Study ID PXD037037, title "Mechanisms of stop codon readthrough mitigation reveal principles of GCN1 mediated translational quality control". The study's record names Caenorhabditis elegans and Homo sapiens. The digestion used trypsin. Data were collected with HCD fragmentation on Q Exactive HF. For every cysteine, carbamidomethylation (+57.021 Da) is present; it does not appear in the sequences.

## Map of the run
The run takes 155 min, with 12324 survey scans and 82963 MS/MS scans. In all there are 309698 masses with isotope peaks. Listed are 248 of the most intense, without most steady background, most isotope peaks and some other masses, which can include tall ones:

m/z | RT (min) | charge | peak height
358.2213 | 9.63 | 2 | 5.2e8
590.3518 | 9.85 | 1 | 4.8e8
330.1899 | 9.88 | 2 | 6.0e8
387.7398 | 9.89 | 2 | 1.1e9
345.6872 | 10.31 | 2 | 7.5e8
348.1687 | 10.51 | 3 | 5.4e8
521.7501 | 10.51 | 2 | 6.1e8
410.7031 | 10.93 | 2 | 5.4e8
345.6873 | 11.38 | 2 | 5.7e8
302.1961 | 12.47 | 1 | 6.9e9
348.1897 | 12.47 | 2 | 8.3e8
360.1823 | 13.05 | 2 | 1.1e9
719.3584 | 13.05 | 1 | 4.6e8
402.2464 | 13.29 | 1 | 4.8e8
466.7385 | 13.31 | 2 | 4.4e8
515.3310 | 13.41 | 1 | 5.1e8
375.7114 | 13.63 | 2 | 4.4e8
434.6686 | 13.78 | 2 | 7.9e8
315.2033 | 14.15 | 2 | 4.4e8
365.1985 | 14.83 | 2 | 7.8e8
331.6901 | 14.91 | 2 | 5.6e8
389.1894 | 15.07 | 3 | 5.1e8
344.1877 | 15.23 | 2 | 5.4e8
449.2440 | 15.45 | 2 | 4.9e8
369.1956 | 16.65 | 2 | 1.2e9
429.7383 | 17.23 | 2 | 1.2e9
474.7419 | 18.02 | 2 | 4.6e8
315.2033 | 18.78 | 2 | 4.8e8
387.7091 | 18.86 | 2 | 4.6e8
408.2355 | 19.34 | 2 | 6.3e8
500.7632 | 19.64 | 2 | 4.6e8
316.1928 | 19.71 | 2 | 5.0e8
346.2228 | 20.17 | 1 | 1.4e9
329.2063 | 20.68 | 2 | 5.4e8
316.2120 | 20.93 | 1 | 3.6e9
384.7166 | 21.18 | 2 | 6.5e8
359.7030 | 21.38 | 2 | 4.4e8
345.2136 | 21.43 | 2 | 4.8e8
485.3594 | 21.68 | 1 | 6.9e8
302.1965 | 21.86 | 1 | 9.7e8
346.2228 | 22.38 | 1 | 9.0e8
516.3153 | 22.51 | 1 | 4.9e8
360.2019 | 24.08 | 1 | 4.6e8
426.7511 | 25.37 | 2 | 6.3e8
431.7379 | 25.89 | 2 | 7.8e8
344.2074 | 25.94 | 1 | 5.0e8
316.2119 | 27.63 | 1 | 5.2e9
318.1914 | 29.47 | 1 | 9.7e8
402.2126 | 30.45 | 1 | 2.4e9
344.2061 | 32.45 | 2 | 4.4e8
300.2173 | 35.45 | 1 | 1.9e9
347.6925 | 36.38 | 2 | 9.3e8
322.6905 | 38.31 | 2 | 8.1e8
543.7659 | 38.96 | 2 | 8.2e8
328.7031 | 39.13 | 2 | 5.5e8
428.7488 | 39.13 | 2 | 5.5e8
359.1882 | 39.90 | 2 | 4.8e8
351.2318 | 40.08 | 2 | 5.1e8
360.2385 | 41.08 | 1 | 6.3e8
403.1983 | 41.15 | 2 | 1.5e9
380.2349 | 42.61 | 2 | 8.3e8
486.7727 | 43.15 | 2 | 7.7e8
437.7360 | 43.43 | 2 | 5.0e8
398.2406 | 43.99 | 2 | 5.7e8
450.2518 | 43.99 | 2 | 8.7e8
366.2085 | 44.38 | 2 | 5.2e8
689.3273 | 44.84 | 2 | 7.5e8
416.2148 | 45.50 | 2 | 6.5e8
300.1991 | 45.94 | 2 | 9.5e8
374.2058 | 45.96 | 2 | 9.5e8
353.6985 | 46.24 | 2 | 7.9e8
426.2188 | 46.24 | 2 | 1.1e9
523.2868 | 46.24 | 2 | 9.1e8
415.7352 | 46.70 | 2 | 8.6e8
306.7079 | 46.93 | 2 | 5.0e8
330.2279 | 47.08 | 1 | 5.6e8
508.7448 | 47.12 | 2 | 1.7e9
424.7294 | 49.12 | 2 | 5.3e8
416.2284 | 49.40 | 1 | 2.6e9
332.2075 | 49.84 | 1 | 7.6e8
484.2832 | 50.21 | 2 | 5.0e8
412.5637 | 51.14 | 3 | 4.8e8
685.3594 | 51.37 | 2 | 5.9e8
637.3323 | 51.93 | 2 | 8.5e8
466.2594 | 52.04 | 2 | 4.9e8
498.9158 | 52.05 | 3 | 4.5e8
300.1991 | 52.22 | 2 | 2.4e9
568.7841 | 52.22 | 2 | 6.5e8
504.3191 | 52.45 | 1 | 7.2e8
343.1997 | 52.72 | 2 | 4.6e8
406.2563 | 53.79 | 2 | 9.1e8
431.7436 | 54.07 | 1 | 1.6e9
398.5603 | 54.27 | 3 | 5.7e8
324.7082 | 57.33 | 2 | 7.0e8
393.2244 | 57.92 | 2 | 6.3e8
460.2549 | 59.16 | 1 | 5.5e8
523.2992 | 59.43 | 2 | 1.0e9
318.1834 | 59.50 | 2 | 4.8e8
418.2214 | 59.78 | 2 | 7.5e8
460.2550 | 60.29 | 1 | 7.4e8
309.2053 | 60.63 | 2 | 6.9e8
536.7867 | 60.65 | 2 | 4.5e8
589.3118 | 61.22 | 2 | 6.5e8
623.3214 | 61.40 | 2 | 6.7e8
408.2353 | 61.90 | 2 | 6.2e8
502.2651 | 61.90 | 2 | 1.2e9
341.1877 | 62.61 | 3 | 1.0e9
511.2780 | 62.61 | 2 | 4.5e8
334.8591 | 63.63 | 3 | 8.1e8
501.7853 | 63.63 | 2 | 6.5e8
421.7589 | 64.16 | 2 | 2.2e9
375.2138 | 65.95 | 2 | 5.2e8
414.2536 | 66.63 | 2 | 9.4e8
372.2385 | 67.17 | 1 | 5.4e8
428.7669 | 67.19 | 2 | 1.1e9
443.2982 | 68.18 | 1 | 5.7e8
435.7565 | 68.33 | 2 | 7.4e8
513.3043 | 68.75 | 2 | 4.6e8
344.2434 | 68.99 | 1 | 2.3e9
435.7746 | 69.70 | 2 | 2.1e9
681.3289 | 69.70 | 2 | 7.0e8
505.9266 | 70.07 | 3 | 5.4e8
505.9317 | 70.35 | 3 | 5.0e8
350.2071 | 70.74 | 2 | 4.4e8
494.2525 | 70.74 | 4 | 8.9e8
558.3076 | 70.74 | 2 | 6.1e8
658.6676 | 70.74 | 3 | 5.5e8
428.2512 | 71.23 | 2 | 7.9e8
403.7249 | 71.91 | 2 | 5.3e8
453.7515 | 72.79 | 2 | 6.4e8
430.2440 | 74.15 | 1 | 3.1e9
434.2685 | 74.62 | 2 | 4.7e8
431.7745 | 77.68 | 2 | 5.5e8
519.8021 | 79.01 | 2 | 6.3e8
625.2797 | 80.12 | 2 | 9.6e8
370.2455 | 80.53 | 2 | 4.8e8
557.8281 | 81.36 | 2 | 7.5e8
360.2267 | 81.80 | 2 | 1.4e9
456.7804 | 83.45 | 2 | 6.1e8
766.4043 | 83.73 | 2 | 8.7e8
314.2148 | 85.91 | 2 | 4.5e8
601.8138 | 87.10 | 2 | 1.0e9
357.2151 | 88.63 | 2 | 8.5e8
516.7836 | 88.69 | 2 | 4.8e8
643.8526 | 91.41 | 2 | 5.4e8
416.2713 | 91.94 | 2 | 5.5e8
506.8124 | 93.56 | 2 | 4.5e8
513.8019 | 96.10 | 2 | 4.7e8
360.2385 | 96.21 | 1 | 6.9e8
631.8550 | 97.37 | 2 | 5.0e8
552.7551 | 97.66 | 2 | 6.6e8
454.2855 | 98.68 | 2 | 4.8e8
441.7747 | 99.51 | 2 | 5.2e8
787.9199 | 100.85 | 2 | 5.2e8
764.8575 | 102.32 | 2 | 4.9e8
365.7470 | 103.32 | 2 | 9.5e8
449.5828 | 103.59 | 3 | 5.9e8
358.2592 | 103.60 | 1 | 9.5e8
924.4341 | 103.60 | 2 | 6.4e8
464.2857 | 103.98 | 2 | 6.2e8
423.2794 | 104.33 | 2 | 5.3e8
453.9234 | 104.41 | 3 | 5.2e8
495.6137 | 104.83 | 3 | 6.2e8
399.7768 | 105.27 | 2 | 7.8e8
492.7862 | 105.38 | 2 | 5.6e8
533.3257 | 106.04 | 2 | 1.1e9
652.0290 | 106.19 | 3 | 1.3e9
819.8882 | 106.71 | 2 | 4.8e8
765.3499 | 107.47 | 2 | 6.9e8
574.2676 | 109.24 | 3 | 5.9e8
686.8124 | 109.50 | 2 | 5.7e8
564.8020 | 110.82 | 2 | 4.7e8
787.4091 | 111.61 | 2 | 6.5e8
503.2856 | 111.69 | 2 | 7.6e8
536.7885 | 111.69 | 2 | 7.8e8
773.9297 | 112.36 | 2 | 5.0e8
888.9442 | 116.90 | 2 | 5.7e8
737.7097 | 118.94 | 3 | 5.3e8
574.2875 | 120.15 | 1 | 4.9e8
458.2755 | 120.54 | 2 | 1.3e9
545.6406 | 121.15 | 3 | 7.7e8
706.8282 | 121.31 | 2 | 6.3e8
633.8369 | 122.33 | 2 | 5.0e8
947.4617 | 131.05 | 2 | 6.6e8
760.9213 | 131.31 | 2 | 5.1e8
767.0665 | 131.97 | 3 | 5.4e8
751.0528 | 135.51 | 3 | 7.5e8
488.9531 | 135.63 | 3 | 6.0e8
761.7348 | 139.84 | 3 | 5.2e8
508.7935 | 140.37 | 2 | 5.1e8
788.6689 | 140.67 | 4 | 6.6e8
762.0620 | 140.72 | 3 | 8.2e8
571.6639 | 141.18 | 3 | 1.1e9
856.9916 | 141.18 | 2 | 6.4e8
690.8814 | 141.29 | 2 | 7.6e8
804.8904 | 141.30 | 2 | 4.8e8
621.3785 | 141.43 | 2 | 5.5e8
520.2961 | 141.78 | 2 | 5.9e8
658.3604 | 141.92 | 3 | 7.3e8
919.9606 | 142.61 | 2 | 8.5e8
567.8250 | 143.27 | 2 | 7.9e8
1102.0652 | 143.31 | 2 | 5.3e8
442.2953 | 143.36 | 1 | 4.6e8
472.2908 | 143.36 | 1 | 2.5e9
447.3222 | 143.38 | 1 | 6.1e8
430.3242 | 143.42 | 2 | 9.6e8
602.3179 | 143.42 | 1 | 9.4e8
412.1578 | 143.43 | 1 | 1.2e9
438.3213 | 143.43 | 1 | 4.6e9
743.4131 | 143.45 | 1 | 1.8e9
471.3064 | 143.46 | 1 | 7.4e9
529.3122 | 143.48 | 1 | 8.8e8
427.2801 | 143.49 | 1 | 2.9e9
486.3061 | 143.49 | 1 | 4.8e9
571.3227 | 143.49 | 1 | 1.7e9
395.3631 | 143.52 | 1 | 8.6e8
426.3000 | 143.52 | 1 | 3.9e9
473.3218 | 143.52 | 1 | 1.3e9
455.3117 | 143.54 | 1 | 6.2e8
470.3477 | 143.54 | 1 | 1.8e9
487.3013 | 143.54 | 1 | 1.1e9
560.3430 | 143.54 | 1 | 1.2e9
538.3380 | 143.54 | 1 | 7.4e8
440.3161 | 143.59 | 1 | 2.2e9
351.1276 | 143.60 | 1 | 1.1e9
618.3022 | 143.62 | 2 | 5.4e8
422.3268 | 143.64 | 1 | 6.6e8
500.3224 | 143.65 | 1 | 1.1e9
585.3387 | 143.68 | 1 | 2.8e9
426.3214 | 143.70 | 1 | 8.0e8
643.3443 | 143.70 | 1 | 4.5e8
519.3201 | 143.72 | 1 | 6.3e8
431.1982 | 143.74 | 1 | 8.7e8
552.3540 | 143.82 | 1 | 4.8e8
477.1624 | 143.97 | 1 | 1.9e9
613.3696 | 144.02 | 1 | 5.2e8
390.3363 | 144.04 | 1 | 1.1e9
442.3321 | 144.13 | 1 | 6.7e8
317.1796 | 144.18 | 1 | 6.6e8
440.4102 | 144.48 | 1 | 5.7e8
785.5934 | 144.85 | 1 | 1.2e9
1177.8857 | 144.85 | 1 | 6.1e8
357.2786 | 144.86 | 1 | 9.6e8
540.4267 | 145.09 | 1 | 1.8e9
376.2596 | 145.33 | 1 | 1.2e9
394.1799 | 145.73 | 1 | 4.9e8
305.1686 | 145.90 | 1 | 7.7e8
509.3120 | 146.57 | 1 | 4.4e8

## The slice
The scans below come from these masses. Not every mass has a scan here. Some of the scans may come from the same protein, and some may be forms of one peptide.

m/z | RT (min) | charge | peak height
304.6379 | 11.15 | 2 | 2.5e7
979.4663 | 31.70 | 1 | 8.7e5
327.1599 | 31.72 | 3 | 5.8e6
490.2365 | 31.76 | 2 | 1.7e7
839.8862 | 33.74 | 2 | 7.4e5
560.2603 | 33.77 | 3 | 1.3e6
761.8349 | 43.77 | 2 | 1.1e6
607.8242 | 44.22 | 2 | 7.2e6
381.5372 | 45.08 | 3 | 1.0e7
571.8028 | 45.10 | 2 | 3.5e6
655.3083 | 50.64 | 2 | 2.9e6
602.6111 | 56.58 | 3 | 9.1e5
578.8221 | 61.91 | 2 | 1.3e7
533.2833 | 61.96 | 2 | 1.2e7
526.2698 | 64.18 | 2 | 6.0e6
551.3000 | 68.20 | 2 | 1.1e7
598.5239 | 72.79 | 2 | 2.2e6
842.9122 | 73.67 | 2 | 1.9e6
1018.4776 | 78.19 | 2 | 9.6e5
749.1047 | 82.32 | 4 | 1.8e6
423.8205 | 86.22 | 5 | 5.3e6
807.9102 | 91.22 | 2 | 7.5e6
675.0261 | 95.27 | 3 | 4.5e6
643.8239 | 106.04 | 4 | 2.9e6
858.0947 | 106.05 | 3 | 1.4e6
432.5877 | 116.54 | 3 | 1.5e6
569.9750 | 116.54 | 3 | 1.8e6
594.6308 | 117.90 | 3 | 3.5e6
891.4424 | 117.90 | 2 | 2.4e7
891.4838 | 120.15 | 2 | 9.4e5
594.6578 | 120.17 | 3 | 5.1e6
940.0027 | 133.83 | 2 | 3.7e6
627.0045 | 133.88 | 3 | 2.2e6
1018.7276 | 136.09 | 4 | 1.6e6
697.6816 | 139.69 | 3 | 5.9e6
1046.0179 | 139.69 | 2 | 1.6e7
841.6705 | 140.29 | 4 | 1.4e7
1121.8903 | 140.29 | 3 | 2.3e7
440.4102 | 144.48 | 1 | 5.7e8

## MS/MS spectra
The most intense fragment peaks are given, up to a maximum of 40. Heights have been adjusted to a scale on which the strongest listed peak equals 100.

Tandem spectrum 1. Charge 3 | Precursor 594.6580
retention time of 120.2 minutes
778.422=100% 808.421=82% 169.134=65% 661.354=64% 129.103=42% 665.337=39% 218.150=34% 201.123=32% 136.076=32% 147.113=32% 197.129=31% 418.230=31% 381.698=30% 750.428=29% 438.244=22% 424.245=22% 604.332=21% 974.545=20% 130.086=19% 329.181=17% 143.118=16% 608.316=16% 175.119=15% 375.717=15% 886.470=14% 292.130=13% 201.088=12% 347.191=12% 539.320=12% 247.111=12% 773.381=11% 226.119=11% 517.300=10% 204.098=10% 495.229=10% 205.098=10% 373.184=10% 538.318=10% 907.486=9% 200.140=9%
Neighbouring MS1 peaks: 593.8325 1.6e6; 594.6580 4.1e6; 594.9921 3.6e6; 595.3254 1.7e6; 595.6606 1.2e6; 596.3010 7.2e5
Call: AGQTHLGLPVFGSVAEAK
ID confidence: 99%
Could also be: n/a
Protein: Succinate--CoA ligase [ADP/GDP-forming] subunit alpha, mitochondrial (sucl-2, O02642)
Fragment assignments:
y1+	147.113
y2+	218.150
y3+	347.191
y4+	418.230
y5+	517.300
y6+	604.332
y7+	661.354
y8+	808.421
y9+	907.486
b5+	495.229
b6+	608.316
b7+	665.337
b8+	778.422
b9++	438.244
b10+	974.545
y1-H2O+	129.103
y1-NH3+	130.086
y2-H2O+	200.140
y2-NH3+	201.123
y3-H2O+	329.181
a8+	750.428
int PV-CO	169.134
int PV	197.129
int AE	201.088
int FG	205.098
int FGS	292.130

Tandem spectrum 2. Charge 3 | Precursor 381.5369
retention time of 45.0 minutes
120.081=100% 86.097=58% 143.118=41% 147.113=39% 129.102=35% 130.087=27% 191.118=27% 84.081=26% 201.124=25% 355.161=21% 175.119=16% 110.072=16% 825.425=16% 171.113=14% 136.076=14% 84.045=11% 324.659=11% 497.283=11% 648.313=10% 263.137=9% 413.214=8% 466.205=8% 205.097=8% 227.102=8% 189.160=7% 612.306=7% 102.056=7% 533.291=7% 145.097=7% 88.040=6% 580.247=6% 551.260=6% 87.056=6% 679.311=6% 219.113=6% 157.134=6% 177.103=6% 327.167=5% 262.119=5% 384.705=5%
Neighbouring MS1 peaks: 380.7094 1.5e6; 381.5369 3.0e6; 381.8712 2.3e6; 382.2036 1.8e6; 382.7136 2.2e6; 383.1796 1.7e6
Call: VAFGGVDHNVK
ID confidence: 99%
Could also be: n/a
Protein: Mitotic checkpoint protein bub-3 (bub-3, Q9XWH0)
Fragment assignments:
y1+	147.113
y4+	497.283
y5+	612.306
y7++	384.705
y8+	825.425
y8++	413.214
b2+	171.113
y1-H2O+	129.102
y1-NH3+	130.087
a2+	143.118
int FG-CO	177.103
int AF-CO	191.118
int FG	205.097
int AF	219.113
int FGG	262.119
int VDHN	466.205
Imm-K-NH3	84.081
Imm-N	87.056
Imm-D	88.040
Imm-H	110.072
Imm-F	120.081

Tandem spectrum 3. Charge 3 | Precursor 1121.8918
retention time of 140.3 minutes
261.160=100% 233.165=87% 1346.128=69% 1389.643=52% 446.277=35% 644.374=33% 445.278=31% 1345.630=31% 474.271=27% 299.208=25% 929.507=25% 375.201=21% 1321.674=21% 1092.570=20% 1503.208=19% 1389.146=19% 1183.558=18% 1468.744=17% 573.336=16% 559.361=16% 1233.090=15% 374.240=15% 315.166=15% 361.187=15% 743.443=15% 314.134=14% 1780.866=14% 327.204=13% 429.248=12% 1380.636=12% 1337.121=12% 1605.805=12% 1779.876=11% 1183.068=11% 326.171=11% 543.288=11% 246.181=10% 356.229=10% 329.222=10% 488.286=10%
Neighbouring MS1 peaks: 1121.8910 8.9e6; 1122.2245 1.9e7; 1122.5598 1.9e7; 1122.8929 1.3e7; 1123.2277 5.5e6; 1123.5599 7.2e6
Call: IFVGGISPEVNNEDLSSHFTQYGEVAQAQVK
ID confidence: 99%
Could also be: n/a
Protein: RRM domain-containing protein (sqd-1, Q4W5P0)
Fragment assignments:
y2+	246.181
y3+	374.240
y4+	445.278
y5+	573.336
y6+	644.374
y7+	743.443
y9+	929.507
y10+	1092.570
y12+	1321.674
y13+	1468.744
y14+	1605.805
y16+	1779.876
y21++	1183.068
y24++	1345.630
y25++	1389.146
b2+	261.160
b5+	474.271
y3-H2O+	356.229
y24-NH3++	1337.121
y25-NH3++	1380.636
a2+	233.165
a5+	446.277
int SPE	314.134
int GGIS	315.166
int PEV	326.171
int VGGI	327.204
int FVGG	361.187
y24++ isotope	1346.128
y25++ isotope	1389.643
y16+ isotope	1780.866

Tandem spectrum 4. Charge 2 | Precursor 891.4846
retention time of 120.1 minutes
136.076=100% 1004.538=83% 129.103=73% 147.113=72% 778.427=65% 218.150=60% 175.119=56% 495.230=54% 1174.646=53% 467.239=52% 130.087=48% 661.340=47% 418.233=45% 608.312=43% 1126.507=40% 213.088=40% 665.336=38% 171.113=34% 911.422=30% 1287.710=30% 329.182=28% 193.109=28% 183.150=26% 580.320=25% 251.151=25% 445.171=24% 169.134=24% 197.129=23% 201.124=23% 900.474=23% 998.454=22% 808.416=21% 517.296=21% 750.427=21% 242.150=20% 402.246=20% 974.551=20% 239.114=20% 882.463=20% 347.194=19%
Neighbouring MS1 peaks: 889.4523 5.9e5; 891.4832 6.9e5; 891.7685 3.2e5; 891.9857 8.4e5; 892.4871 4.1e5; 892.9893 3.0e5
Same neutral mass as scan 1, at another charge and at about the same time. Shared peaks include that scan's b10+, y1+, y2+, y3+, y4+, y5+, y7+ and y8+.
Call: AGQTHLGLPVFGSVAEAK
ID confidence: 99%
Could also be: n/a
Protein: Succinate--CoA ligase [ADP/GDP-forming] subunit alpha, mitochondrial (sucl-2, O02642)
Fragment assignments:
y1+	147.113
y2+	218.150
y3+	347.194
y4+	418.233
y5+	517.296
y7+	661.340
y8+	808.416
y10+	1004.538
y12+	1174.646
y13+	1287.710
b5+	495.230
b6+	608.312
b7+	665.336
b8+	778.427
b10+	974.551
y1-H2O+	129.103
y1-NH3+	130.087
y2-NH3+	201.124
y3-H2O+	329.182
b3-H2O+	239.114
a5+	467.239
a6+	580.320
a8+	750.427
parent-H2O++	882.463
int PV-CO	169.134
int LG	171.113
int PV	197.129
int HL	251.151

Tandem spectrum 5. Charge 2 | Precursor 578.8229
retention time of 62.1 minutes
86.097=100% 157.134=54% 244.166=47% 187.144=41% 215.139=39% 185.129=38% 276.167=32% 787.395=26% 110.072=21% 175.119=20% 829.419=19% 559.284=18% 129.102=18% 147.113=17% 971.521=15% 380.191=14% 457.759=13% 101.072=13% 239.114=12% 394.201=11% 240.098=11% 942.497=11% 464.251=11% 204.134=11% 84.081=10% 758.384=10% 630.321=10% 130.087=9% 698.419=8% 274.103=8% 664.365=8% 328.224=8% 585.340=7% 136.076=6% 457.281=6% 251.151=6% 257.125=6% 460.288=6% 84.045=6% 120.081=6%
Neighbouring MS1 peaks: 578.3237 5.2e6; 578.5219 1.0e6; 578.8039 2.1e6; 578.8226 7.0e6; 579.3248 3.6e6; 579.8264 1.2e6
Call: TLLAQAPADTR
ID confidence: 99%
Could also be: n/a
Protein: Intermediate filament protein ifb-2 (ifb-2, Q19286)
Fragment assignments:
y1+	175.119
y2+	276.167
y5+	559.284
y6+	630.321
y7+	758.384
y8+	829.419
y9+	942.497
b2+	215.139
b3+	328.224
a2+	187.144
int LA-CO	157.134
int LA	185.129
Imm-Q-NH3	84.045
Imm-L/I	86.097
Imm-Q	101.072

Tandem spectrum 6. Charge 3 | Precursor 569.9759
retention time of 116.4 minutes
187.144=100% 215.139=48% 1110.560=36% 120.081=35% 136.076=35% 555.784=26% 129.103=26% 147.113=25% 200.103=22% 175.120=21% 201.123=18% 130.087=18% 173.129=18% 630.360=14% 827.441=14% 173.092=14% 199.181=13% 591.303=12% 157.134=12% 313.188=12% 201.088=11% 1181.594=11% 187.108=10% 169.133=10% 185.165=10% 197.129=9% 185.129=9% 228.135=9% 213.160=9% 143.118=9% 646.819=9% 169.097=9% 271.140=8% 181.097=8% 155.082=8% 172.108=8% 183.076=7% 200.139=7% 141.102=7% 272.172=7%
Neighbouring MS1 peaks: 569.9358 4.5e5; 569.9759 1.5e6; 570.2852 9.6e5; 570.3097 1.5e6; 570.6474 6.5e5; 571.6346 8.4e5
Relative to scan 5, the neutral mass is about 551.27 Da heavier. The peaks in common include scan 5's b2+. Shifted by that mass: that scan's y2+ to 827.441 (y6+ here), y5+ to 1110.560 (y9+ here), y6+ to 1181.594 (y10+ here).
Call: TLLAQAPADTREFFK
ID confidence: 90%
Could also be: n/a
Protein: Intermediate filament protein ifb-2 (ifb-2, Q19286)
Fragment assignments:
y1+	147.113
y6+	827.441
y9+	1110.560
y9++	555.784
y10+	1181.594
y10++	591.303
b2+	215.139
y1-H2O+	129.103
y1-NH3+	130.087
y11-NH3++	646.819
b2-H2O+	197.129
a2+	187.144
int AP-CO	141.102
int LA-CO	157.134
int AP	169.097
int AQ-CO	172.108
int LA	185.129
int AQ	200.103
int AQA	271.140
int LAQ	313.188
Imm-F	120.081

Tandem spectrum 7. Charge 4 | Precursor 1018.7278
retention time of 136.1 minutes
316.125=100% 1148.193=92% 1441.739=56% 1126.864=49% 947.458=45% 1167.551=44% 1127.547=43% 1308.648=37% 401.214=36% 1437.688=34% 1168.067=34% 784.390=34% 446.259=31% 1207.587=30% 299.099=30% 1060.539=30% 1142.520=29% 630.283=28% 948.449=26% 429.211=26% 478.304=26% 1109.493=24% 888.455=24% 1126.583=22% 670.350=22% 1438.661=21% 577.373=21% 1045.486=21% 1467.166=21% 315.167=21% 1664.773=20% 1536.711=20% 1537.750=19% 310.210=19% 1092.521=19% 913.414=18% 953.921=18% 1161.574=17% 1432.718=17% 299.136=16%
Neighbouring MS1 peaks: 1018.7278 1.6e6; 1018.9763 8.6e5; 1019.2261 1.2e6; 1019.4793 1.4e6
Call: NSGGINSPPDSIVM[Oxidation]ESHPSWGQGGQVETFLYNSHGIEK
ID confidence: 90%
Could also be: n/a
Protein: Intermediate filament protein ifb-2 (ifb-2, Q19286)
Fragment assignments:
y4+	446.259
y6+	670.350
y7+	784.390
y8+	947.458
y9+	1060.539
y10+	1207.587
y11+	1308.648
y12+	1437.688
y21++	1167.551
y26++	1467.166
y31+++	1148.193
b4+	316.125
b5+	429.211
b7+	630.283
y30-NH3++	1664.773
b4-NH3+	299.099
a5+	401.214
int NSP	299.136
int INS	315.167

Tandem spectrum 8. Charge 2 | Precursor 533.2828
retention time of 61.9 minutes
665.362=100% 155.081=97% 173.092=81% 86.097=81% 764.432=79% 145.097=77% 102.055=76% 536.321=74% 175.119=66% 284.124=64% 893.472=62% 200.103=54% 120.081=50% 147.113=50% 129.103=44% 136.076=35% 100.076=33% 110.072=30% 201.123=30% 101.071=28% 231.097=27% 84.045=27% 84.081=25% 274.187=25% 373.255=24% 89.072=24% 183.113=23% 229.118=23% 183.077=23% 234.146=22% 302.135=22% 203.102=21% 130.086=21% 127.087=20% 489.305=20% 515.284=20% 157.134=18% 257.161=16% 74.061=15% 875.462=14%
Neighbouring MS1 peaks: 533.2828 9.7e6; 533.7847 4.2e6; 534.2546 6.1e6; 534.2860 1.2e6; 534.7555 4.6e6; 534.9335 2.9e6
Call: ATEVEYVVR
ID confidence: 99%
Could also be: n/a
Protein: Putative choline-phosphate cytidylyltransferase (pcyt-1, P49583)
Fragment assignments:
y1+	175.119
y2+	274.187
y3+	373.255
y4+	536.321
y5+	665.362
y6+	764.432
y7+	893.472
b2+	173.092
b3+	302.135
y2-NH3+	257.161
y7-H2O+	875.462
b2-H2O+	155.081
b3-H2O+	284.124
a2+	145.097
int EV-CO	201.123
int TE-CO	203.102
int EV	229.118
int TE	231.097
Imm-T	74.061
Imm-E-H2O	84.045
Imm-E	102.055
Imm-Y	136.076

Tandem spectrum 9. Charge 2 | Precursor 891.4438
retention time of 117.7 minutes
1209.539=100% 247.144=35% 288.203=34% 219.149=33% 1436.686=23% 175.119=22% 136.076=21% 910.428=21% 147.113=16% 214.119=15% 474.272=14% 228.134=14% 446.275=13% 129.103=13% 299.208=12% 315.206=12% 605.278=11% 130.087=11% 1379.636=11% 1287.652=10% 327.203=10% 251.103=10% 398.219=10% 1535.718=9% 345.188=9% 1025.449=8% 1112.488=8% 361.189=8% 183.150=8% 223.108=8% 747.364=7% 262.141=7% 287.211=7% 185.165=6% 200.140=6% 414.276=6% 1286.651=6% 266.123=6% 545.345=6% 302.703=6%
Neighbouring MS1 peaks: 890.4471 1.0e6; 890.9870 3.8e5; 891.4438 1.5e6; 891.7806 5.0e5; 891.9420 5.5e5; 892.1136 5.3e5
Call: VFVGGLPSDYSEQDLR
ID confidence: 99%
Could also be: n/a
Protein: RRM domain-containing protein (sqd-1, Q4W5P0)
Fragment assignments:
y1+	175.119
y2+	288.203
y6+	747.364
y7+	910.428
y8+	1025.449
y9+	1112.488
y10+	1209.539
y10++	605.278
y14+	1535.718
b2+	247.144
b13+	1379.636
a2+	219.149
int VGG	214.119
int YS-CO	223.108
int GGL	228.134
int YS	251.103
int VGGL	327.203
int FVGG	361.189
Imm-Y	136.076

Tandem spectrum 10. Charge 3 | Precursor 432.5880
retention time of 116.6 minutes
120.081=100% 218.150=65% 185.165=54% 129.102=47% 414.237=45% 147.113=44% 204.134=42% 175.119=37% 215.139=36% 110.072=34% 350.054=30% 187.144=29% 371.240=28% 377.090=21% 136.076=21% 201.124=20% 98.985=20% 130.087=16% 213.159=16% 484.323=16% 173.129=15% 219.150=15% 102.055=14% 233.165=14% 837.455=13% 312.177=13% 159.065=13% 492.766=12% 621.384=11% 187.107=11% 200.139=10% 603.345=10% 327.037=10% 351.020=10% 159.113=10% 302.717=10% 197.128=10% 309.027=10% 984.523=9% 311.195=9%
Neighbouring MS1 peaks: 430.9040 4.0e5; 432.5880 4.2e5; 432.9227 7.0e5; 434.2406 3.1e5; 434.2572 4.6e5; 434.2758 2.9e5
Call: LVVFDTHLPVR
ID confidence: 99%
Could also be: n/a
Protein: CBS domain-containing protein (aakg-1, A0A1T5HUK9)
Fragment assignments:
y1+	175.119
y3+	371.240
y4+	484.323
y5+	621.384
y5++	311.195
y7+	837.455
y8+	984.523
y8++	492.766
b2+	213.159
a2+	185.165
Imm-H	110.072
Imm-F	120.081

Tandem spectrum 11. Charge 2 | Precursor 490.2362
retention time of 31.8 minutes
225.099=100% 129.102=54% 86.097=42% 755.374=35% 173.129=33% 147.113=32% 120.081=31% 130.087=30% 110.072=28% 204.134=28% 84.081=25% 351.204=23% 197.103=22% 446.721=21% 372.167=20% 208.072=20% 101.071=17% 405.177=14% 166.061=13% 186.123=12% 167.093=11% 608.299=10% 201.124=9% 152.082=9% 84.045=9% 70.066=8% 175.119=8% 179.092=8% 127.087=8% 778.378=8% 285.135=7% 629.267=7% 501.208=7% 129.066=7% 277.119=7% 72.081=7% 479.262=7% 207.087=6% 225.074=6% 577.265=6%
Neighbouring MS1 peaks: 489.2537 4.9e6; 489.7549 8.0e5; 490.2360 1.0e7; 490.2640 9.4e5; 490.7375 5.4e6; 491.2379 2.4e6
Call: SHFEQFGK
ID confidence: 99%
Could also be: n/a
Protein: RRM domain-containing protein (sqd-1, Q4W5P0)
Fragment assignments:
y1+	147.113
y2+	204.134
y3+	351.204
y4+	479.262
y5+	608.299
y6+	755.374
y7++	446.721
b2+	225.099
b3+	372.167
b4+	501.208
b5+	629.267
y1-H2O+	129.102
y1-NH3+	130.087
y2-H2O+	186.123
b2-H2O+	207.087
a2+	197.103
int FE	277.119
int HF	285.135
int FEQ	405.177
Imm-E-H2O	84.045
Imm-K-NH3	84.081
Imm-Q	101.071
Imm-H	110.072
Imm-F	120.081

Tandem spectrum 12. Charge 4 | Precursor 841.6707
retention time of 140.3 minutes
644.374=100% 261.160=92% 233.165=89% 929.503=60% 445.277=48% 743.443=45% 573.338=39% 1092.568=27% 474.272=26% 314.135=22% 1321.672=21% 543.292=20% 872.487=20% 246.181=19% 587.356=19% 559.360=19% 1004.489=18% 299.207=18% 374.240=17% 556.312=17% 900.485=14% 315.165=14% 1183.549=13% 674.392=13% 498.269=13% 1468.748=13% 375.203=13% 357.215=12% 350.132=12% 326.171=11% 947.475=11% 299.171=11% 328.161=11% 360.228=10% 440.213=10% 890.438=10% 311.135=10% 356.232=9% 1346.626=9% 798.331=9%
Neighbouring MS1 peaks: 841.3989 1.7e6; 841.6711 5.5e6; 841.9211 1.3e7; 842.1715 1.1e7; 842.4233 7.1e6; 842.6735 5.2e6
Same neutral mass as scan 3, in a different charge state and at about the same time. Recurring here: scan 3's y4+, y5+, y6+, y7+, y9+, y10+, y12+ and y13+.
Call: IFVGGISPEVNNEDLSSHFTQYGEVAQAQVK
ID confidence: 99%
Could also be: n/a
Protein: RRM domain-containing protein (sqd-1, Q4W5P0)
Fragment assignments:
y2+	246.181
y3+	374.240
y4+	445.277
y5+	573.338
y6+	644.374
y7+	743.443
y8+	872.487
y9+	929.503
y10+	1092.568
y12+	1321.672
y13+	1468.748
y16++	890.438
y18++	1004.489
b2+	261.160
b3+	360.228
b5+	474.272
b6+	587.356
b7+	674.392
b9+	900.485
y3-H2O+	356.232
y3-NH3+	357.215
y5-NH3+	556.312
a2+	233.165
a6+	559.360
int VAQ	299.171
int SPE	314.135
int GGIS	315.165
int PEV	326.171
int VNN	328.161
int YGE	350.132
int PEVN	440.213

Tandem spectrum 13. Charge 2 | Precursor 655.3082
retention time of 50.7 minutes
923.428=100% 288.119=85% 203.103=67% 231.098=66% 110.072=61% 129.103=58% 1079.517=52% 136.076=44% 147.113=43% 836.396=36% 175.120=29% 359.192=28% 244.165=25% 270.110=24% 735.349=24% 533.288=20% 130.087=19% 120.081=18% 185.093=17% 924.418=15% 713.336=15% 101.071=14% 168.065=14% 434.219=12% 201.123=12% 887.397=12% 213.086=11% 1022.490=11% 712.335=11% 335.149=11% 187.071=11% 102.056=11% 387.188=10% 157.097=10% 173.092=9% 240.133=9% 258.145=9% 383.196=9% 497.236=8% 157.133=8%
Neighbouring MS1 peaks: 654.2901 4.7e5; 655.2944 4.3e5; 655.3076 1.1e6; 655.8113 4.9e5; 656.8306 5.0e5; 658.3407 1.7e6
Call: TEGVSTSDVVCR
ID confidence: 99%
Could also be: n/a
Protein: Putative choline-phosphate cytidylyltransferase (pcyt-1, P49583)
Fragment assignments:
y1+	175.120
y2+	335.149
y3+	434.219
y4+	533.288
y6+	735.349
y7+	836.396
y8+	923.428
y9+	1022.490
y10+	1079.517
b2+	231.098
b3+	288.119
b4+	387.188
b2-H2O+	213.086
b3-H2O+	270.110
a2+	203.103
a4+	359.192
int GV-CO	129.103
int GV	157.097
int EG	187.071
Imm-E	102.056

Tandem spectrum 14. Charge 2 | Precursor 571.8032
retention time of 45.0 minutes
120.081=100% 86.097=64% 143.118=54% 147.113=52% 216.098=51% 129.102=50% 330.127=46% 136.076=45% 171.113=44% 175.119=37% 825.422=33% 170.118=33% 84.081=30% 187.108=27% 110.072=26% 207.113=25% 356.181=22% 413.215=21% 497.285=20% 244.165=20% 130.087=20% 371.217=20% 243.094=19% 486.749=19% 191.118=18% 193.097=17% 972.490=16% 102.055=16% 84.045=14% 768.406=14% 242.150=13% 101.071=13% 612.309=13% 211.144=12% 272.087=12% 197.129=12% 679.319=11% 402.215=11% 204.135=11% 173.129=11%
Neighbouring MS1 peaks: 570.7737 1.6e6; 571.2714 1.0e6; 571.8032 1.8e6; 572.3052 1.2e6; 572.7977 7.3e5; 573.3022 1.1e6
The same neutral mass as scan 2, at another charge and at about the same time. Recurring here: scan 2's b2+, y1+, y4+, y5+, y8+ and y8++.
Call: VAFGGVDHNVK
ID confidence: 99%
Could also be: n/a
Protein: Mitotic checkpoint protein bub-3 (bub-3, Q9XWH0)
Fragment assignments:
y1+	147.113
y4+	497.285
y5+	612.309
y7+	768.406
y8+	825.422
y8++	413.215
y9+	972.490
y9++	486.749
b2+	171.113
y1-H2O+	129.102
y1-NH3+	130.087
a2+	143.118
Imm-K-NH3	84.081
Imm-H	110.072
Imm-F	120.081

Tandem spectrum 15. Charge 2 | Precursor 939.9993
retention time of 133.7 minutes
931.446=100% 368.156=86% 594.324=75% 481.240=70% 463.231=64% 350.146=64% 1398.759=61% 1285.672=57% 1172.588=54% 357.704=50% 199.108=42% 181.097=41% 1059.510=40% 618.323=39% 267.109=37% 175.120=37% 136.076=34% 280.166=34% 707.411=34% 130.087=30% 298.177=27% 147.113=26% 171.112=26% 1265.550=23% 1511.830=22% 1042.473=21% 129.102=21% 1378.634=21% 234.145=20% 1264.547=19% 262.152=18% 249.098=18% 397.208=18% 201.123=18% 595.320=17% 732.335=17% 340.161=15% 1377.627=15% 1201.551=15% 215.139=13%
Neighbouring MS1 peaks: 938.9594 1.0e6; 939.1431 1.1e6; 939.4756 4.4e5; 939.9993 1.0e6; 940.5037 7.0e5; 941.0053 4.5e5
Call: [Acetyl]-SHTILLLQPTDNIESR
ID confidence: 99%
Could also be: n/a
Protein: Enhancer of rudimentary homolog (erh-1, Q22640)
Fragment assignments:
y1+	175.120
y2+	262.152
y5+	618.323
y8+	931.446
y9+	1059.510
y10+	1172.588
y11+	1285.672
y12+	1398.759
y13+	1511.830
b2+	267.109
b3+	368.156
b4+	481.240
b5+	594.324
b6+	707.411
y9-NH3+	1042.473
b2-H2O+	249.098
b3-H2O+	350.146
b4-H2O+	463.231
a3+	340.161
int PT-CO	171.112
int PT-H2O	181.097
int PT	199.108
int TI	215.139

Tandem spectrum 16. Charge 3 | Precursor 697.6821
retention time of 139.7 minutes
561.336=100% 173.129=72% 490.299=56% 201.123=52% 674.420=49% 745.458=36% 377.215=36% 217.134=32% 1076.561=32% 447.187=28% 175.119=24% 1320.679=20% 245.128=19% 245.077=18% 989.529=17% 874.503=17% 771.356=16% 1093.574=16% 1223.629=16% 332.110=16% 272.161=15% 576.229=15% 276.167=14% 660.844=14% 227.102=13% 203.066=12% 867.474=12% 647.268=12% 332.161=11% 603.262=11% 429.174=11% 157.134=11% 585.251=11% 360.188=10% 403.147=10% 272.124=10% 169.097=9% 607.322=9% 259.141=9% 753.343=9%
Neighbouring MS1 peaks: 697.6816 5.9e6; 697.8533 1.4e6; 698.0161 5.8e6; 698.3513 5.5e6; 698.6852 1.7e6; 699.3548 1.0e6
Call: SLASDEPAPFSDEALAITTR
ID confidence: 99%
Could also be: n/a
Protein: Putative choline-phosphate cytidylyltransferase (pcyt-1, P49583)
Fragment assignments:
y1+	175.119
y2+	276.167
y3+	377.215
y4+	490.299
y5+	561.336
y6+	674.420
y7+	745.458
y8+	874.503
y9+	989.529
y10+	1076.561
y11+	1223.629
y12+	1320.679
y12++	660.844
b2+	201.123
b3+	272.161
b6+	603.262
b8+	771.356
y2-NH3+	259.141
y3-NH3+	360.188
b6-H2O+	585.251
b8-H2O+	753.343
a2+	173.129
int PA	169.097
int SD	203.066
int PF-CO	217.134
int EP	227.102
int DE	245.077
int PF	245.128
int SDE	332.110
int PFS	332.161
int ASDE	403.147
int PFSD	447.187
int PFSDE	576.229
int PFSDEA	647.268

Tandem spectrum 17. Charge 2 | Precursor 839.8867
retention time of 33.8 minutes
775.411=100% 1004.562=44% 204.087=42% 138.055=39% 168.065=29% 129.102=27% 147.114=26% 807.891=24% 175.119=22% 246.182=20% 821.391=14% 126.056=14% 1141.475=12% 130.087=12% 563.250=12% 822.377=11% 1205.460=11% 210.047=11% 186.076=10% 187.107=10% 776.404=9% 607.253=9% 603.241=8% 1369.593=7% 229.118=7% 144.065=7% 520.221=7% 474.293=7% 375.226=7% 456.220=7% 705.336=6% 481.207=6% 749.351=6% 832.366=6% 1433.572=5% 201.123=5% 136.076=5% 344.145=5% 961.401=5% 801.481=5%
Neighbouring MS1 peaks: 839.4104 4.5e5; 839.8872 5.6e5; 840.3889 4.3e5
Call: RTM[Oxidation]DSPQEEDVEVK
ID confidence: 99%
Could also be: n/a
Protein: Putative choline-phosphate cytidylyltransferase (pcyt-1, P49583)
Fragment assignments:
y1+	147.114
y2+	246.182
y3+	375.226
y4+	474.293
b4+	520.221
b5+	607.253
b7+	832.366
b8+	961.401
b8++	481.207
b10+	1205.460
b10++	603.241
b12+	1433.572
y1-H2O+	129.102
y1-NH3+	130.087
b4-CH4SO+	456.220
b10-CH4SO+	1141.475
b12-CH4SO+	1369.593
parent-CH4SO++	807.891
int EDV	344.145

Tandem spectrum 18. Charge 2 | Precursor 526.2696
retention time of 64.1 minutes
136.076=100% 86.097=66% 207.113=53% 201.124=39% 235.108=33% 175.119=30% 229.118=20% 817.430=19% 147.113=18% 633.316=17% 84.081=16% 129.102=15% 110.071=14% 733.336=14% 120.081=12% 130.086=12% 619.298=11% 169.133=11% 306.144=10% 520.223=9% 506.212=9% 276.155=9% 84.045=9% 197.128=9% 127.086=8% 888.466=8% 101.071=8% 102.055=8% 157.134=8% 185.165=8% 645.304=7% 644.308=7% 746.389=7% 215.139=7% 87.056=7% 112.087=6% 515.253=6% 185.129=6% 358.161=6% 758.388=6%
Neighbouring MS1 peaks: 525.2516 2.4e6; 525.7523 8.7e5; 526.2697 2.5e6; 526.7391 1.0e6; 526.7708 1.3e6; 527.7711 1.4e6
Call: YAAILDEEK
ID confidence: 99%
Could also be: n/a
Protein: Intermediate filament protein ifb-2 (ifb-2, Q19286)
Fragment assignments:
y1+	147.113
y2+	276.155
y4+	520.223
y6+	746.389
y7+	817.430
y8+	888.466
b2+	235.108
b3+	306.144
y1-H2O+	129.102
y1-NH3+	130.086
a2+	207.113
int AI-CO	157.134
int AI	185.129
int LD-CO	201.124
int LD	229.118
int LDE	358.161
Imm-E-H2O	84.045
Imm-K-NH3	84.081
Imm-L/I	86.097
Imm-E	102.055
Imm-Y	136.076

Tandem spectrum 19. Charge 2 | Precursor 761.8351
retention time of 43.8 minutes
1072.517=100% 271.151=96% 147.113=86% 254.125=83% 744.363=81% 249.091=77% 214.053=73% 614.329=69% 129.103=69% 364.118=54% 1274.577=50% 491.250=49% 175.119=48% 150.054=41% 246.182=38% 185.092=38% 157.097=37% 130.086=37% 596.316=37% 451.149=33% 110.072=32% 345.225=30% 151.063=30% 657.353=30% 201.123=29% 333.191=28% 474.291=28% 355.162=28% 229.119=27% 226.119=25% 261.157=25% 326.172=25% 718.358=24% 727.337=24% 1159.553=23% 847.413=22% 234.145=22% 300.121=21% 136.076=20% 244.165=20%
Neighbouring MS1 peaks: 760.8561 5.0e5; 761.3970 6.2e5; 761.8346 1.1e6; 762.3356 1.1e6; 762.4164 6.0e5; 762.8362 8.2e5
Relative to scan 17, the neutral mass is about 156.10 Da lighter. The peaks in common include that scan's y1+, y2+ and y4+. Shifted by that mass: scan 17's b4+ to 364.118 (b3+ here), b5+ to 451.149 (b4+ here).
Call: TM[Oxidation]DSPQEEDVEVK
ID confidence: 99%
Could also be: n/a
Protein: Putative choline-phosphate cytidylyltransferase (pcyt-1, P49583)
Fragment assignments:
y1+	147.113
y2+	246.182
y4+	474.291
y6+	718.358
y7+	847.413
y9+	1072.517
y10+	1159.553
y11+	1274.577
b2+	249.091
b3+	364.118
b4+	451.149
y1-H2O+	129.103
y1-NH3+	130.086
b2-CH4SO+	185.092
b3-CH4SO+	300.121
int PQE	355.162

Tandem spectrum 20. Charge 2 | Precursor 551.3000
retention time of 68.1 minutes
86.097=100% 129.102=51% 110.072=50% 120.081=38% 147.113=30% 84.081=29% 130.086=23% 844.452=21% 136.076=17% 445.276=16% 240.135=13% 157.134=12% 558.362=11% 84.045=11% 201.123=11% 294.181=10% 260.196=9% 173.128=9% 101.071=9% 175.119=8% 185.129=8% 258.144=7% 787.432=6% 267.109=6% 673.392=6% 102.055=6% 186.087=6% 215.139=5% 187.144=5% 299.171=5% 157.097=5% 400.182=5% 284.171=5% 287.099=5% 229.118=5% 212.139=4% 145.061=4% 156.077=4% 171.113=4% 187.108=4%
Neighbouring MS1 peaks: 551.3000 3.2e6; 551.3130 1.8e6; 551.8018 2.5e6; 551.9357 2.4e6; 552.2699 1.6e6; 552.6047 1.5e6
Call: GSLGNDIGQIK
ID confidence: 99%
Could also be: n/a
Protein: Intermediate filament protein ifb-2 (ifb-2, Q19286)
Fragment assignments:
y1+	147.113
y2+	260.196
y4+	445.276
y5+	558.362
y6+	673.392
y7+	787.432
y8+	844.452
b2+	145.061
b3+	258.144
y1-H2O+	129.102
y1-NH3+	130.086
b3-H2O+	240.135
int LG	171.113
int SL-CO	173.128
int GQ	186.087
int SL	201.123
int DI	229.118
int GND	287.099
int IGQ	299.171
int LGND	400.182
Imm-Q-NH3	84.045
Imm-K-NH3	84.081
Imm-L/I	86.097
Imm-Q	101.071

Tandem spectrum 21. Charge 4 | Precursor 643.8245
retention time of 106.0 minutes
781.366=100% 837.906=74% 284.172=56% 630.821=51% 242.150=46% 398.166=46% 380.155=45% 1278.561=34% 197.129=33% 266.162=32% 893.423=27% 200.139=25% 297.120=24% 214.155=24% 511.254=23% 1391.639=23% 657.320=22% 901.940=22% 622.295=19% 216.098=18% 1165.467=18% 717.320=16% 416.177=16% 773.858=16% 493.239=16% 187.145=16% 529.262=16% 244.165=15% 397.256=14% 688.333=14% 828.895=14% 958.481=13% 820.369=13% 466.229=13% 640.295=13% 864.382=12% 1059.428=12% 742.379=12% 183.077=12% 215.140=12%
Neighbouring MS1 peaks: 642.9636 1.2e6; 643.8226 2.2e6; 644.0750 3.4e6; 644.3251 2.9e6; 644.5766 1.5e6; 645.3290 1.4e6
Call: EANTLQIQLGEDQRAYESELHK
ID confidence: 99%
Could also be: n/a
Protein: Intermediate filament protein ifb-2 (ifb-2, Q19286)
Fragment assignments:
y2+	284.172
y3+	397.256
y6+	742.379
y10++	630.821
y11++	688.333
y13++	781.366
y14++	837.906
y15++	901.940
y16++	958.481
b4+	416.177
b5+	529.262
b6+	657.320
y2-H2O+	266.162
y14-H2O++	828.895
y15-NH3++	893.423
b2-H2O+	183.077
b3-H2O+	297.120
b4-H2O+	398.166
b5-H2O+	511.254
b6-NH3+	640.295
int TL-CO	187.145
int TL-H2O	197.129
int LQ-CO	214.155
int TL	215.140
int NT	216.098
int LQ	242.150

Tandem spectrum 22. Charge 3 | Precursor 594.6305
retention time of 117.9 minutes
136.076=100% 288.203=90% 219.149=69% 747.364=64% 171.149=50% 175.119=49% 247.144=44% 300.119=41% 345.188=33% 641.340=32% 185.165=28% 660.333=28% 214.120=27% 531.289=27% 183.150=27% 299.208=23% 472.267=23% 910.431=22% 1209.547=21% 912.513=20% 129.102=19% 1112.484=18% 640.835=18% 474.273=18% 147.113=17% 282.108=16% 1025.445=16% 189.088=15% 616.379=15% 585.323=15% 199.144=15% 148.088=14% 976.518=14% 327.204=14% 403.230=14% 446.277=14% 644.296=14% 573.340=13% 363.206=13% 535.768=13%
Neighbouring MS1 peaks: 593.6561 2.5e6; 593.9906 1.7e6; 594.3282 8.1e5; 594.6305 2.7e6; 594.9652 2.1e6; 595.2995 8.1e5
The same neutral mass as scan 9, at another charge and at about the same time. Shared peaks include that scan's b2+, y1+, y2+, y6+, y7+, y8+, y9+ and y10+.
Call: VFVGGLPSDYSEQDLR
ID confidence: 99%
Could also be: n/a
Protein: RRM domain-containing protein (sqd-1, Q4W5P0)
Fragment assignments:
y1+	175.119
y2+	288.203
y4+	531.289
y5+	660.333
y6+	747.364
y7+	910.431
y8+	1025.445
y9+	1112.484
y10+	1209.547
b2+	247.144
b4+	403.230
b6+	573.340
a2+	219.149
int VGG	214.120
int PSD-H2O	282.108
int PSD	300.119
int VGGL	327.204
Imm-Y	136.076

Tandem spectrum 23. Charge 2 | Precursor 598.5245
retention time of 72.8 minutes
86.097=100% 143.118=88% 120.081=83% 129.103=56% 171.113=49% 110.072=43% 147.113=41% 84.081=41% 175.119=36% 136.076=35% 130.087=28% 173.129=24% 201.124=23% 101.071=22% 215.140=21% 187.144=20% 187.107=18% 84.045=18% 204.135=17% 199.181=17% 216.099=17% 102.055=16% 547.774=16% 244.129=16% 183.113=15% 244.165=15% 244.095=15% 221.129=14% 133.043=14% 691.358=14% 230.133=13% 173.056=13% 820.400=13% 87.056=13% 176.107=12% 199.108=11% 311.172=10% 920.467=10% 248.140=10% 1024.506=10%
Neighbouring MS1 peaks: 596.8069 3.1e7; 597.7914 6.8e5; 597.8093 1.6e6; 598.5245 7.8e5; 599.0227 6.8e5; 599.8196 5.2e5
Call: no confident match

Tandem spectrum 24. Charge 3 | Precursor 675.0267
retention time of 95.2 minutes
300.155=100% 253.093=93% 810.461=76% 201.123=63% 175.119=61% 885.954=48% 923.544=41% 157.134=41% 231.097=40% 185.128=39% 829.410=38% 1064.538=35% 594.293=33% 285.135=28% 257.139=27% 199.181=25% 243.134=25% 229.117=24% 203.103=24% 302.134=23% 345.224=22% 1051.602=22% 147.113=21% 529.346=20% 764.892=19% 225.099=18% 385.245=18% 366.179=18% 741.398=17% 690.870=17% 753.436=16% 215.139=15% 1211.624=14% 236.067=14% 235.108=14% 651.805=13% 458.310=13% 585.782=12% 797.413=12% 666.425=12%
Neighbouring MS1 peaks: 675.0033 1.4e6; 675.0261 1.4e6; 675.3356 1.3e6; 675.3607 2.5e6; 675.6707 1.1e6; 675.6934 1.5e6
Call: LADIETGNGTQLGSHALAVR
ID confidence: 99%
Could also be: n/a
Protein: Mitotic checkpoint protein bub-3 (bub-3, Q9XWH0)
Fragment assignments:
y1+	175.119
y3+	345.224
y4+	458.310
y5+	529.346
y7+	753.436
y8+	810.461
y9+	923.544
y10+	1051.602
y14++	690.870
y15++	741.398
b2+	185.128
b3+	300.155
a2+	157.134
int DI-CO	201.123
int ET-CO	203.103
int IE-CO	215.139
int SH	225.099
int DI	229.117
int ET	231.097
int IE	243.134

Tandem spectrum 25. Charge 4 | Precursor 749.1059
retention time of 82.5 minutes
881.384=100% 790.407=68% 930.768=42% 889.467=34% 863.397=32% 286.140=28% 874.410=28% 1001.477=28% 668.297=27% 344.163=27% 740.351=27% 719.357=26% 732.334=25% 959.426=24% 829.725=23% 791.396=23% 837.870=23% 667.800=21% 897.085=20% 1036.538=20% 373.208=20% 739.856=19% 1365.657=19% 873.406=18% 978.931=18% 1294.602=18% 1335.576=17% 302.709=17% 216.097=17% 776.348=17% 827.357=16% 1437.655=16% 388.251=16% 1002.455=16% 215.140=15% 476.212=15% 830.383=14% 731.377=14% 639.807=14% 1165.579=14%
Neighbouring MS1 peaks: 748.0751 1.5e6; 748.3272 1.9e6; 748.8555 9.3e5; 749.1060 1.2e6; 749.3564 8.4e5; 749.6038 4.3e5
Call: TTTTTSSSSHGGVSAGHAAEEFVASAEREK as its M+1 isotope
ID confidence: 90%
Could also be: n/a
Protein: Intermediate filament protein ifb-2 (ifb-2, Q19286)
Fragment assignments:
y6+	719.357
y7+	790.407
y8+	889.467
y9+	1036.538
y10+	1165.579
y11+	1294.602
y12+	1365.657
y20++	1001.477
y25+++	829.725
y26+++	863.397
y27+++	897.085
y28+++	930.768
b21++	978.931
y29-NH3++	1437.655
b3-H2O+	286.140
int SAG	216.097

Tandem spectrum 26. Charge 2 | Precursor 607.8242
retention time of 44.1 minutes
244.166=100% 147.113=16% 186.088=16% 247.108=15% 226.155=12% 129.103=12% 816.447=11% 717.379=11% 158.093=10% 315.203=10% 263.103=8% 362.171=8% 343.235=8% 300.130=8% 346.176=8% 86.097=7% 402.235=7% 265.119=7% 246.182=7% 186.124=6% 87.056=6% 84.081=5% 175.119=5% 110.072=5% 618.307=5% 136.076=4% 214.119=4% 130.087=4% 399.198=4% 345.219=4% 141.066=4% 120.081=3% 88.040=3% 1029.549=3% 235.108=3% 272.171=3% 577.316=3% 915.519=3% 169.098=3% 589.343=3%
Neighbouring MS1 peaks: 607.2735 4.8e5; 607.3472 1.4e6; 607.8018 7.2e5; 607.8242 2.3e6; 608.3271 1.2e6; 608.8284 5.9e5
Call: NANVVVTDSPAK
ID confidence: 95%
Could also be: n/a
Protein: Succinate--CoA ligase [ADP/GDP-forming] subunit alpha, mitochondrial (sucl-2, O02642)
Fragment assignments:
y1+	147.113
y3+	315.203
y4+	402.235
y6+	618.307
y7+	717.379
y8+	816.447
y9+	915.519
y10+	1029.549
b2+	186.088
b3+	300.130
b4+	399.198
y1-H2O+	129.103
y1-NH3+	130.087
a1+	87.056
a2+	158.093
Imm-K-NH3	84.081
Imm-D	88.040

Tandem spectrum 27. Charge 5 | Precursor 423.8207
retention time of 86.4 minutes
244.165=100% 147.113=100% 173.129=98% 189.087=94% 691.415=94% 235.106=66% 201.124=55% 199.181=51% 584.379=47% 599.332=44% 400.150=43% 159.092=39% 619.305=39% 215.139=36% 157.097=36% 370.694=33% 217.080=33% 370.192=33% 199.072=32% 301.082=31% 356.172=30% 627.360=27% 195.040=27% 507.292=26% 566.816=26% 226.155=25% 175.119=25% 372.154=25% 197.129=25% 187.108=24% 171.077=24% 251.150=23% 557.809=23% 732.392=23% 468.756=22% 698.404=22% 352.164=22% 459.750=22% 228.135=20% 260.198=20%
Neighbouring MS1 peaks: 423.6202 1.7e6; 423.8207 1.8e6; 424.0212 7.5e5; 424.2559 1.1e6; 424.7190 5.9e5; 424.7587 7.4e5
Call: DTDGTELIHPVHTVAFHPK as its M+1 isotope
ID confidence: 90%
Could also be: n/a
Protein: Mitotic checkpoint protein bub-3 (bub-3, Q9XWH0)
Fragment assignments:
y1+	147.113
y2+	244.165
y5+	599.332
y6+	698.404
y8++	468.756
y10++	566.816
b2+	217.080
y2-H2O+	226.155
y8-H2O++	459.750
y10-H2O++	557.809
b2-H2O+	199.072
a2+	189.087
int AFH	356.172

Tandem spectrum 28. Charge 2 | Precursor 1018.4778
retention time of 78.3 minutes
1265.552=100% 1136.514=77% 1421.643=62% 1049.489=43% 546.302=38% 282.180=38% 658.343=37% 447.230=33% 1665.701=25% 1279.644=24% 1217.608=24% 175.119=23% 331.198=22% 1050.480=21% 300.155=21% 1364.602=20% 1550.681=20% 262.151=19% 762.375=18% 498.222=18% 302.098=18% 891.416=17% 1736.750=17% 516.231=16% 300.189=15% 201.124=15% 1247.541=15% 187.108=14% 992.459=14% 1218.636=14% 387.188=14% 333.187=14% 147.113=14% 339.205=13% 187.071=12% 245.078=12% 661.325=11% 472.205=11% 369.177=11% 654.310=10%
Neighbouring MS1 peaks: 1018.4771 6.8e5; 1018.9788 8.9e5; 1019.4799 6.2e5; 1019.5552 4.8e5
Call: VSLADEGVESGTETDVNASR
ID confidence: 99%
Could also be: n/a
Protein: Protein bicaudal D homolog (bicd-1, V6CJ04)
Fragment assignments:
y1+	175.119
y2+	262.151
y3+	333.187
y4+	447.230
y5+	546.302
y6+	661.325
y7+	762.375
y8+	891.416
y9+	992.459
y10+	1049.489
y11+	1136.514
y12+	1265.552
y13+	1364.602
y14+	1421.643
y15+	1550.681
y16+	1665.701
y17+	1736.750
b2+	187.108
b3+	300.189
y10-H2O++	516.231
y12-H2O+	1247.541
b3-H2O+	282.180
b7-H2O+	654.310
int AD	187.071
int SL	201.124
int DE	245.078
int LAD	300.155
int DEG	302.098
int SLAD	387.188

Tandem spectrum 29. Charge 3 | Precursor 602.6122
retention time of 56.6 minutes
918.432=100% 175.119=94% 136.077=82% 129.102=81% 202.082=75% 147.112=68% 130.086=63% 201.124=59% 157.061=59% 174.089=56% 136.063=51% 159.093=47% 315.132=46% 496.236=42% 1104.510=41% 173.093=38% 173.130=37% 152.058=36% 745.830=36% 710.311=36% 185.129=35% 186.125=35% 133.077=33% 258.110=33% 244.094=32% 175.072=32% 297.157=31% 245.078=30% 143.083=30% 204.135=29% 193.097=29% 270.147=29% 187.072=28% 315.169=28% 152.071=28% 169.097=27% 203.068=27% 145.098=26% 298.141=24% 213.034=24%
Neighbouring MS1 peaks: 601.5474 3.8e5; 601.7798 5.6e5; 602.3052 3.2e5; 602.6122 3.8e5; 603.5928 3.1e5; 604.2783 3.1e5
Call: none found

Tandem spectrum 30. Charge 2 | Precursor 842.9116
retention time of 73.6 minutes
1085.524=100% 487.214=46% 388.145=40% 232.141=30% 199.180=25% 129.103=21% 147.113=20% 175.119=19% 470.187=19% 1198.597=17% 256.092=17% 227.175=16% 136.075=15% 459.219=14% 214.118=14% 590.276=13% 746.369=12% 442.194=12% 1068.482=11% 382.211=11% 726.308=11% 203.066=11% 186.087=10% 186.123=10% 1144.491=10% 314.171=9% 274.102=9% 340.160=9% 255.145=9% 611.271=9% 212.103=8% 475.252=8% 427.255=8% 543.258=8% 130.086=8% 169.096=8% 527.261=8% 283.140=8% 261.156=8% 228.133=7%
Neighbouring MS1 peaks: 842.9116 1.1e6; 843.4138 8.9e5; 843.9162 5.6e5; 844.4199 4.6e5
Call: DSANVIPNQGVDDVNK
ID confidence: 99%
Could also be: n/a
Protein: Leucine-rich repeat flightless-interacting protein 2 (flap-1, Q8MQ17)
Fragment assignments:
y1+	147.113
y2+	261.156
y4+	475.252
y5+	590.276
y7+	746.369
y10+	1085.524
y10++	543.258
y11+	1198.597
b2+	203.066
b3+	274.102
b4+	388.145
b5+	487.214
y1-H2O+	129.103
y1-NH3+	130.086
y10-NH3+	1068.482
b3-H2O+	256.092
b5-NH3+	470.187
a5+	459.219
int AN	186.087
int NV-CO	186.123
int PN	212.103
int NV	214.118
int PNQ	340.160

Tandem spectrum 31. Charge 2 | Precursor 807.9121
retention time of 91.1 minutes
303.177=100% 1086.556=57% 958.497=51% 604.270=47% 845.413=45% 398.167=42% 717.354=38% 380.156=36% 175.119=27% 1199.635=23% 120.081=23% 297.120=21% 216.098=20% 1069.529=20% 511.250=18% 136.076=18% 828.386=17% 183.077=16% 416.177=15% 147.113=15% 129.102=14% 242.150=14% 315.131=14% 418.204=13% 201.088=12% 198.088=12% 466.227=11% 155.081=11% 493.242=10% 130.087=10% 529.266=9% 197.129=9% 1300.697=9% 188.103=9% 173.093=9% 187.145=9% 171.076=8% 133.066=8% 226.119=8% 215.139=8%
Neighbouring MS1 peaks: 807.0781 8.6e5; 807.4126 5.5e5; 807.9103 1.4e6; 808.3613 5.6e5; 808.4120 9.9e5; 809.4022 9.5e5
Call: EANTLQIQLGEDQR
ID confidence: 99%
Could also be: n/a
Protein: Intermediate filament protein ifb-2 (ifb-2, Q19286)
Fragment assignments:
y1+	175.119
y2+	303.177
y3+	418.204
y5+	604.270
y6+	717.354
y7+	845.413
y8+	958.497
y9+	1086.556
y10+	1199.635
y11+	1300.697
b2+	201.088
b3+	315.131
b4+	416.177
b5+	529.266
y7-NH3+	828.386
y9-NH3+	1069.529
b2-H2O+	183.077
b3-H2O+	297.120
b4-H2O+	398.167
b5-H2O+	511.250
a2+	173.093
int TL-CO	187.145
int NT-CO	188.103
int TL-H2O	197.129
int NT-H2O	198.088
int TL	215.139
int NT	216.098
int LQ	242.150

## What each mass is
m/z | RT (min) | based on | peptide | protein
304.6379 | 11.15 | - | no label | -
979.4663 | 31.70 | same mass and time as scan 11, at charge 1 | SHFEQFGK | sqd-1
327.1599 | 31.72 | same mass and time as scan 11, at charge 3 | SHFEQFGK | sqd-1
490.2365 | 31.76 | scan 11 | SHFEQFGK | sqd-1
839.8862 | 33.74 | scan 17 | RTM[Oxidation]DSPQEEDVEVK | pcyt-1
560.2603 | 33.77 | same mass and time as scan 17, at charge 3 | RTM[Oxidation]DSPQEEDVEVK | pcyt-1
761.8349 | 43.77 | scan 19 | TM[Oxidation]DSPQEEDVEVK | pcyt-1
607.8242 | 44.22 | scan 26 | NANVVVTDSPAK | sucl-2
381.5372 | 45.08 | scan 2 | VAFGGVDHNVK | bub-3
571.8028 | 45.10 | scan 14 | VAFGGVDHNVK | bub-3
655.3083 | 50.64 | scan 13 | TEGVSTSDVVCR | pcyt-1
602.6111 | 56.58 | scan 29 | no label | -
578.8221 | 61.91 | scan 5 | TLLAQAPADTR | ifb-2
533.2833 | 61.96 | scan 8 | ATEVEYVVR | pcyt-1
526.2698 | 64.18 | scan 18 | YAAILDEEK | ifb-2
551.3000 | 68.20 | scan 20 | GSLGNDIGQIK | ifb-2
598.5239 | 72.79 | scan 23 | no label | -
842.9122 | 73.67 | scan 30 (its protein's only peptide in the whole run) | DSANVIPNQGVDDVNK | flap-1 (rests on one peptide)
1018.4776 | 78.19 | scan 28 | VSLADEGVESGTETDVNASR | bicd-1
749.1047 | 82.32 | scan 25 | TTTTTSSSSHGGVSAGHAAEEFVASAEREK as its M+1 isotope | ifb-2
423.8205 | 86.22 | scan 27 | DTDGTELIHPVHTVAFHPK as its M+1 isotope | bub-3
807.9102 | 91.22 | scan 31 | EANTLQIQLGEDQR | ifb-2
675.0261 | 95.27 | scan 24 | LADIETGNGTQLGSHALAVR | bub-3
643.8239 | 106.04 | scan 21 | EANTLQIQLGEDQRAYESELHK | ifb-2
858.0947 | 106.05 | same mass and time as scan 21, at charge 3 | EANTLQIQLGEDQRAYESELHK | ifb-2
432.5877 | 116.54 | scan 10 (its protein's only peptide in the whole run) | LVVFDTHLPVR | aakg-1 (rests on one peptide)
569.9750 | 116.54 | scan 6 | TLLAQAPADTREFFK | ifb-2
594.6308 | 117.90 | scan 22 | VFVGGLPSDYSEQDLR | sqd-1
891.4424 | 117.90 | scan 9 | VFVGGLPSDYSEQDLR | sqd-1
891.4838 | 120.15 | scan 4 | AGQTHLGLPVFGSVAEAK | sucl-2
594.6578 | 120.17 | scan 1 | AGQTHLGLPVFGSVAEAK | sucl-2
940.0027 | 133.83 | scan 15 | [Acetyl]-SHTILLLQPTDNIESR | erh-1
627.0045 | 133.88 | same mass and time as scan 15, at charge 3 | [Acetyl]-SHTILLLQPTDNIESR | erh-1
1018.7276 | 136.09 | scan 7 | NSGGINSPPDSIVM[Oxidation]ESHPSWGQGGQVETFLYNSHGIEK | ifb-2
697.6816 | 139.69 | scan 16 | SLASDEPAPFSDEALAITTR | pcyt-1
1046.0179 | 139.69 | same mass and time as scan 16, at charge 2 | SLASDEPAPFSDEALAITTR | pcyt-1
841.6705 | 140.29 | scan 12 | IFVGGISPEVNNEDLSSHFTQYGEVAQAQVK | sqd-1
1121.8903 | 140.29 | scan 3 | IFVGGISPEVNNEDLSSHFTQYGEVAQAQVK | sqd-1
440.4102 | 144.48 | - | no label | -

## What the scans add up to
- Scans 1, 4 and 26: 2 peptides of Succinate--CoA ligase [ADP/GDP-forming] subunit alpha, mitochondrial (sucl-2, O02642). These scans cover residues 70-87 and 299-310 of its 321 residues.
- Scans 2, 14, 24 and 27: 3 peptides of Mitotic checkpoint protein bub-3 (bub-3, Q9XWH0). These scans cover residues 83-113 and 244-262 of its 343 residues.
- Scans 3, 9, 11, 12 and 22: 3 peptides of RRM domain-containing protein (sqd-1, Q4W5P0). These scans cover residues 31-61 and 112-135 of its 308 residues.
- Scans 5, 6, 7, 18, 20, 21, 25 and 31: 8 peptides of Intermediate filament protein ifb-2 (ifb-2, Q19286). These scans cover residues 11-40, 76-86, 160-168, 225-239, 320-341 and 494-531 of its 543 residues.
- Scans 8, 13, 16, 17 and 19: 5 peptides of Putative choline-phosphate cytidylyltransferase (pcyt-1, P49583). These scans cover residues 14-27, 30-58 and 201-212 of its 362 residues.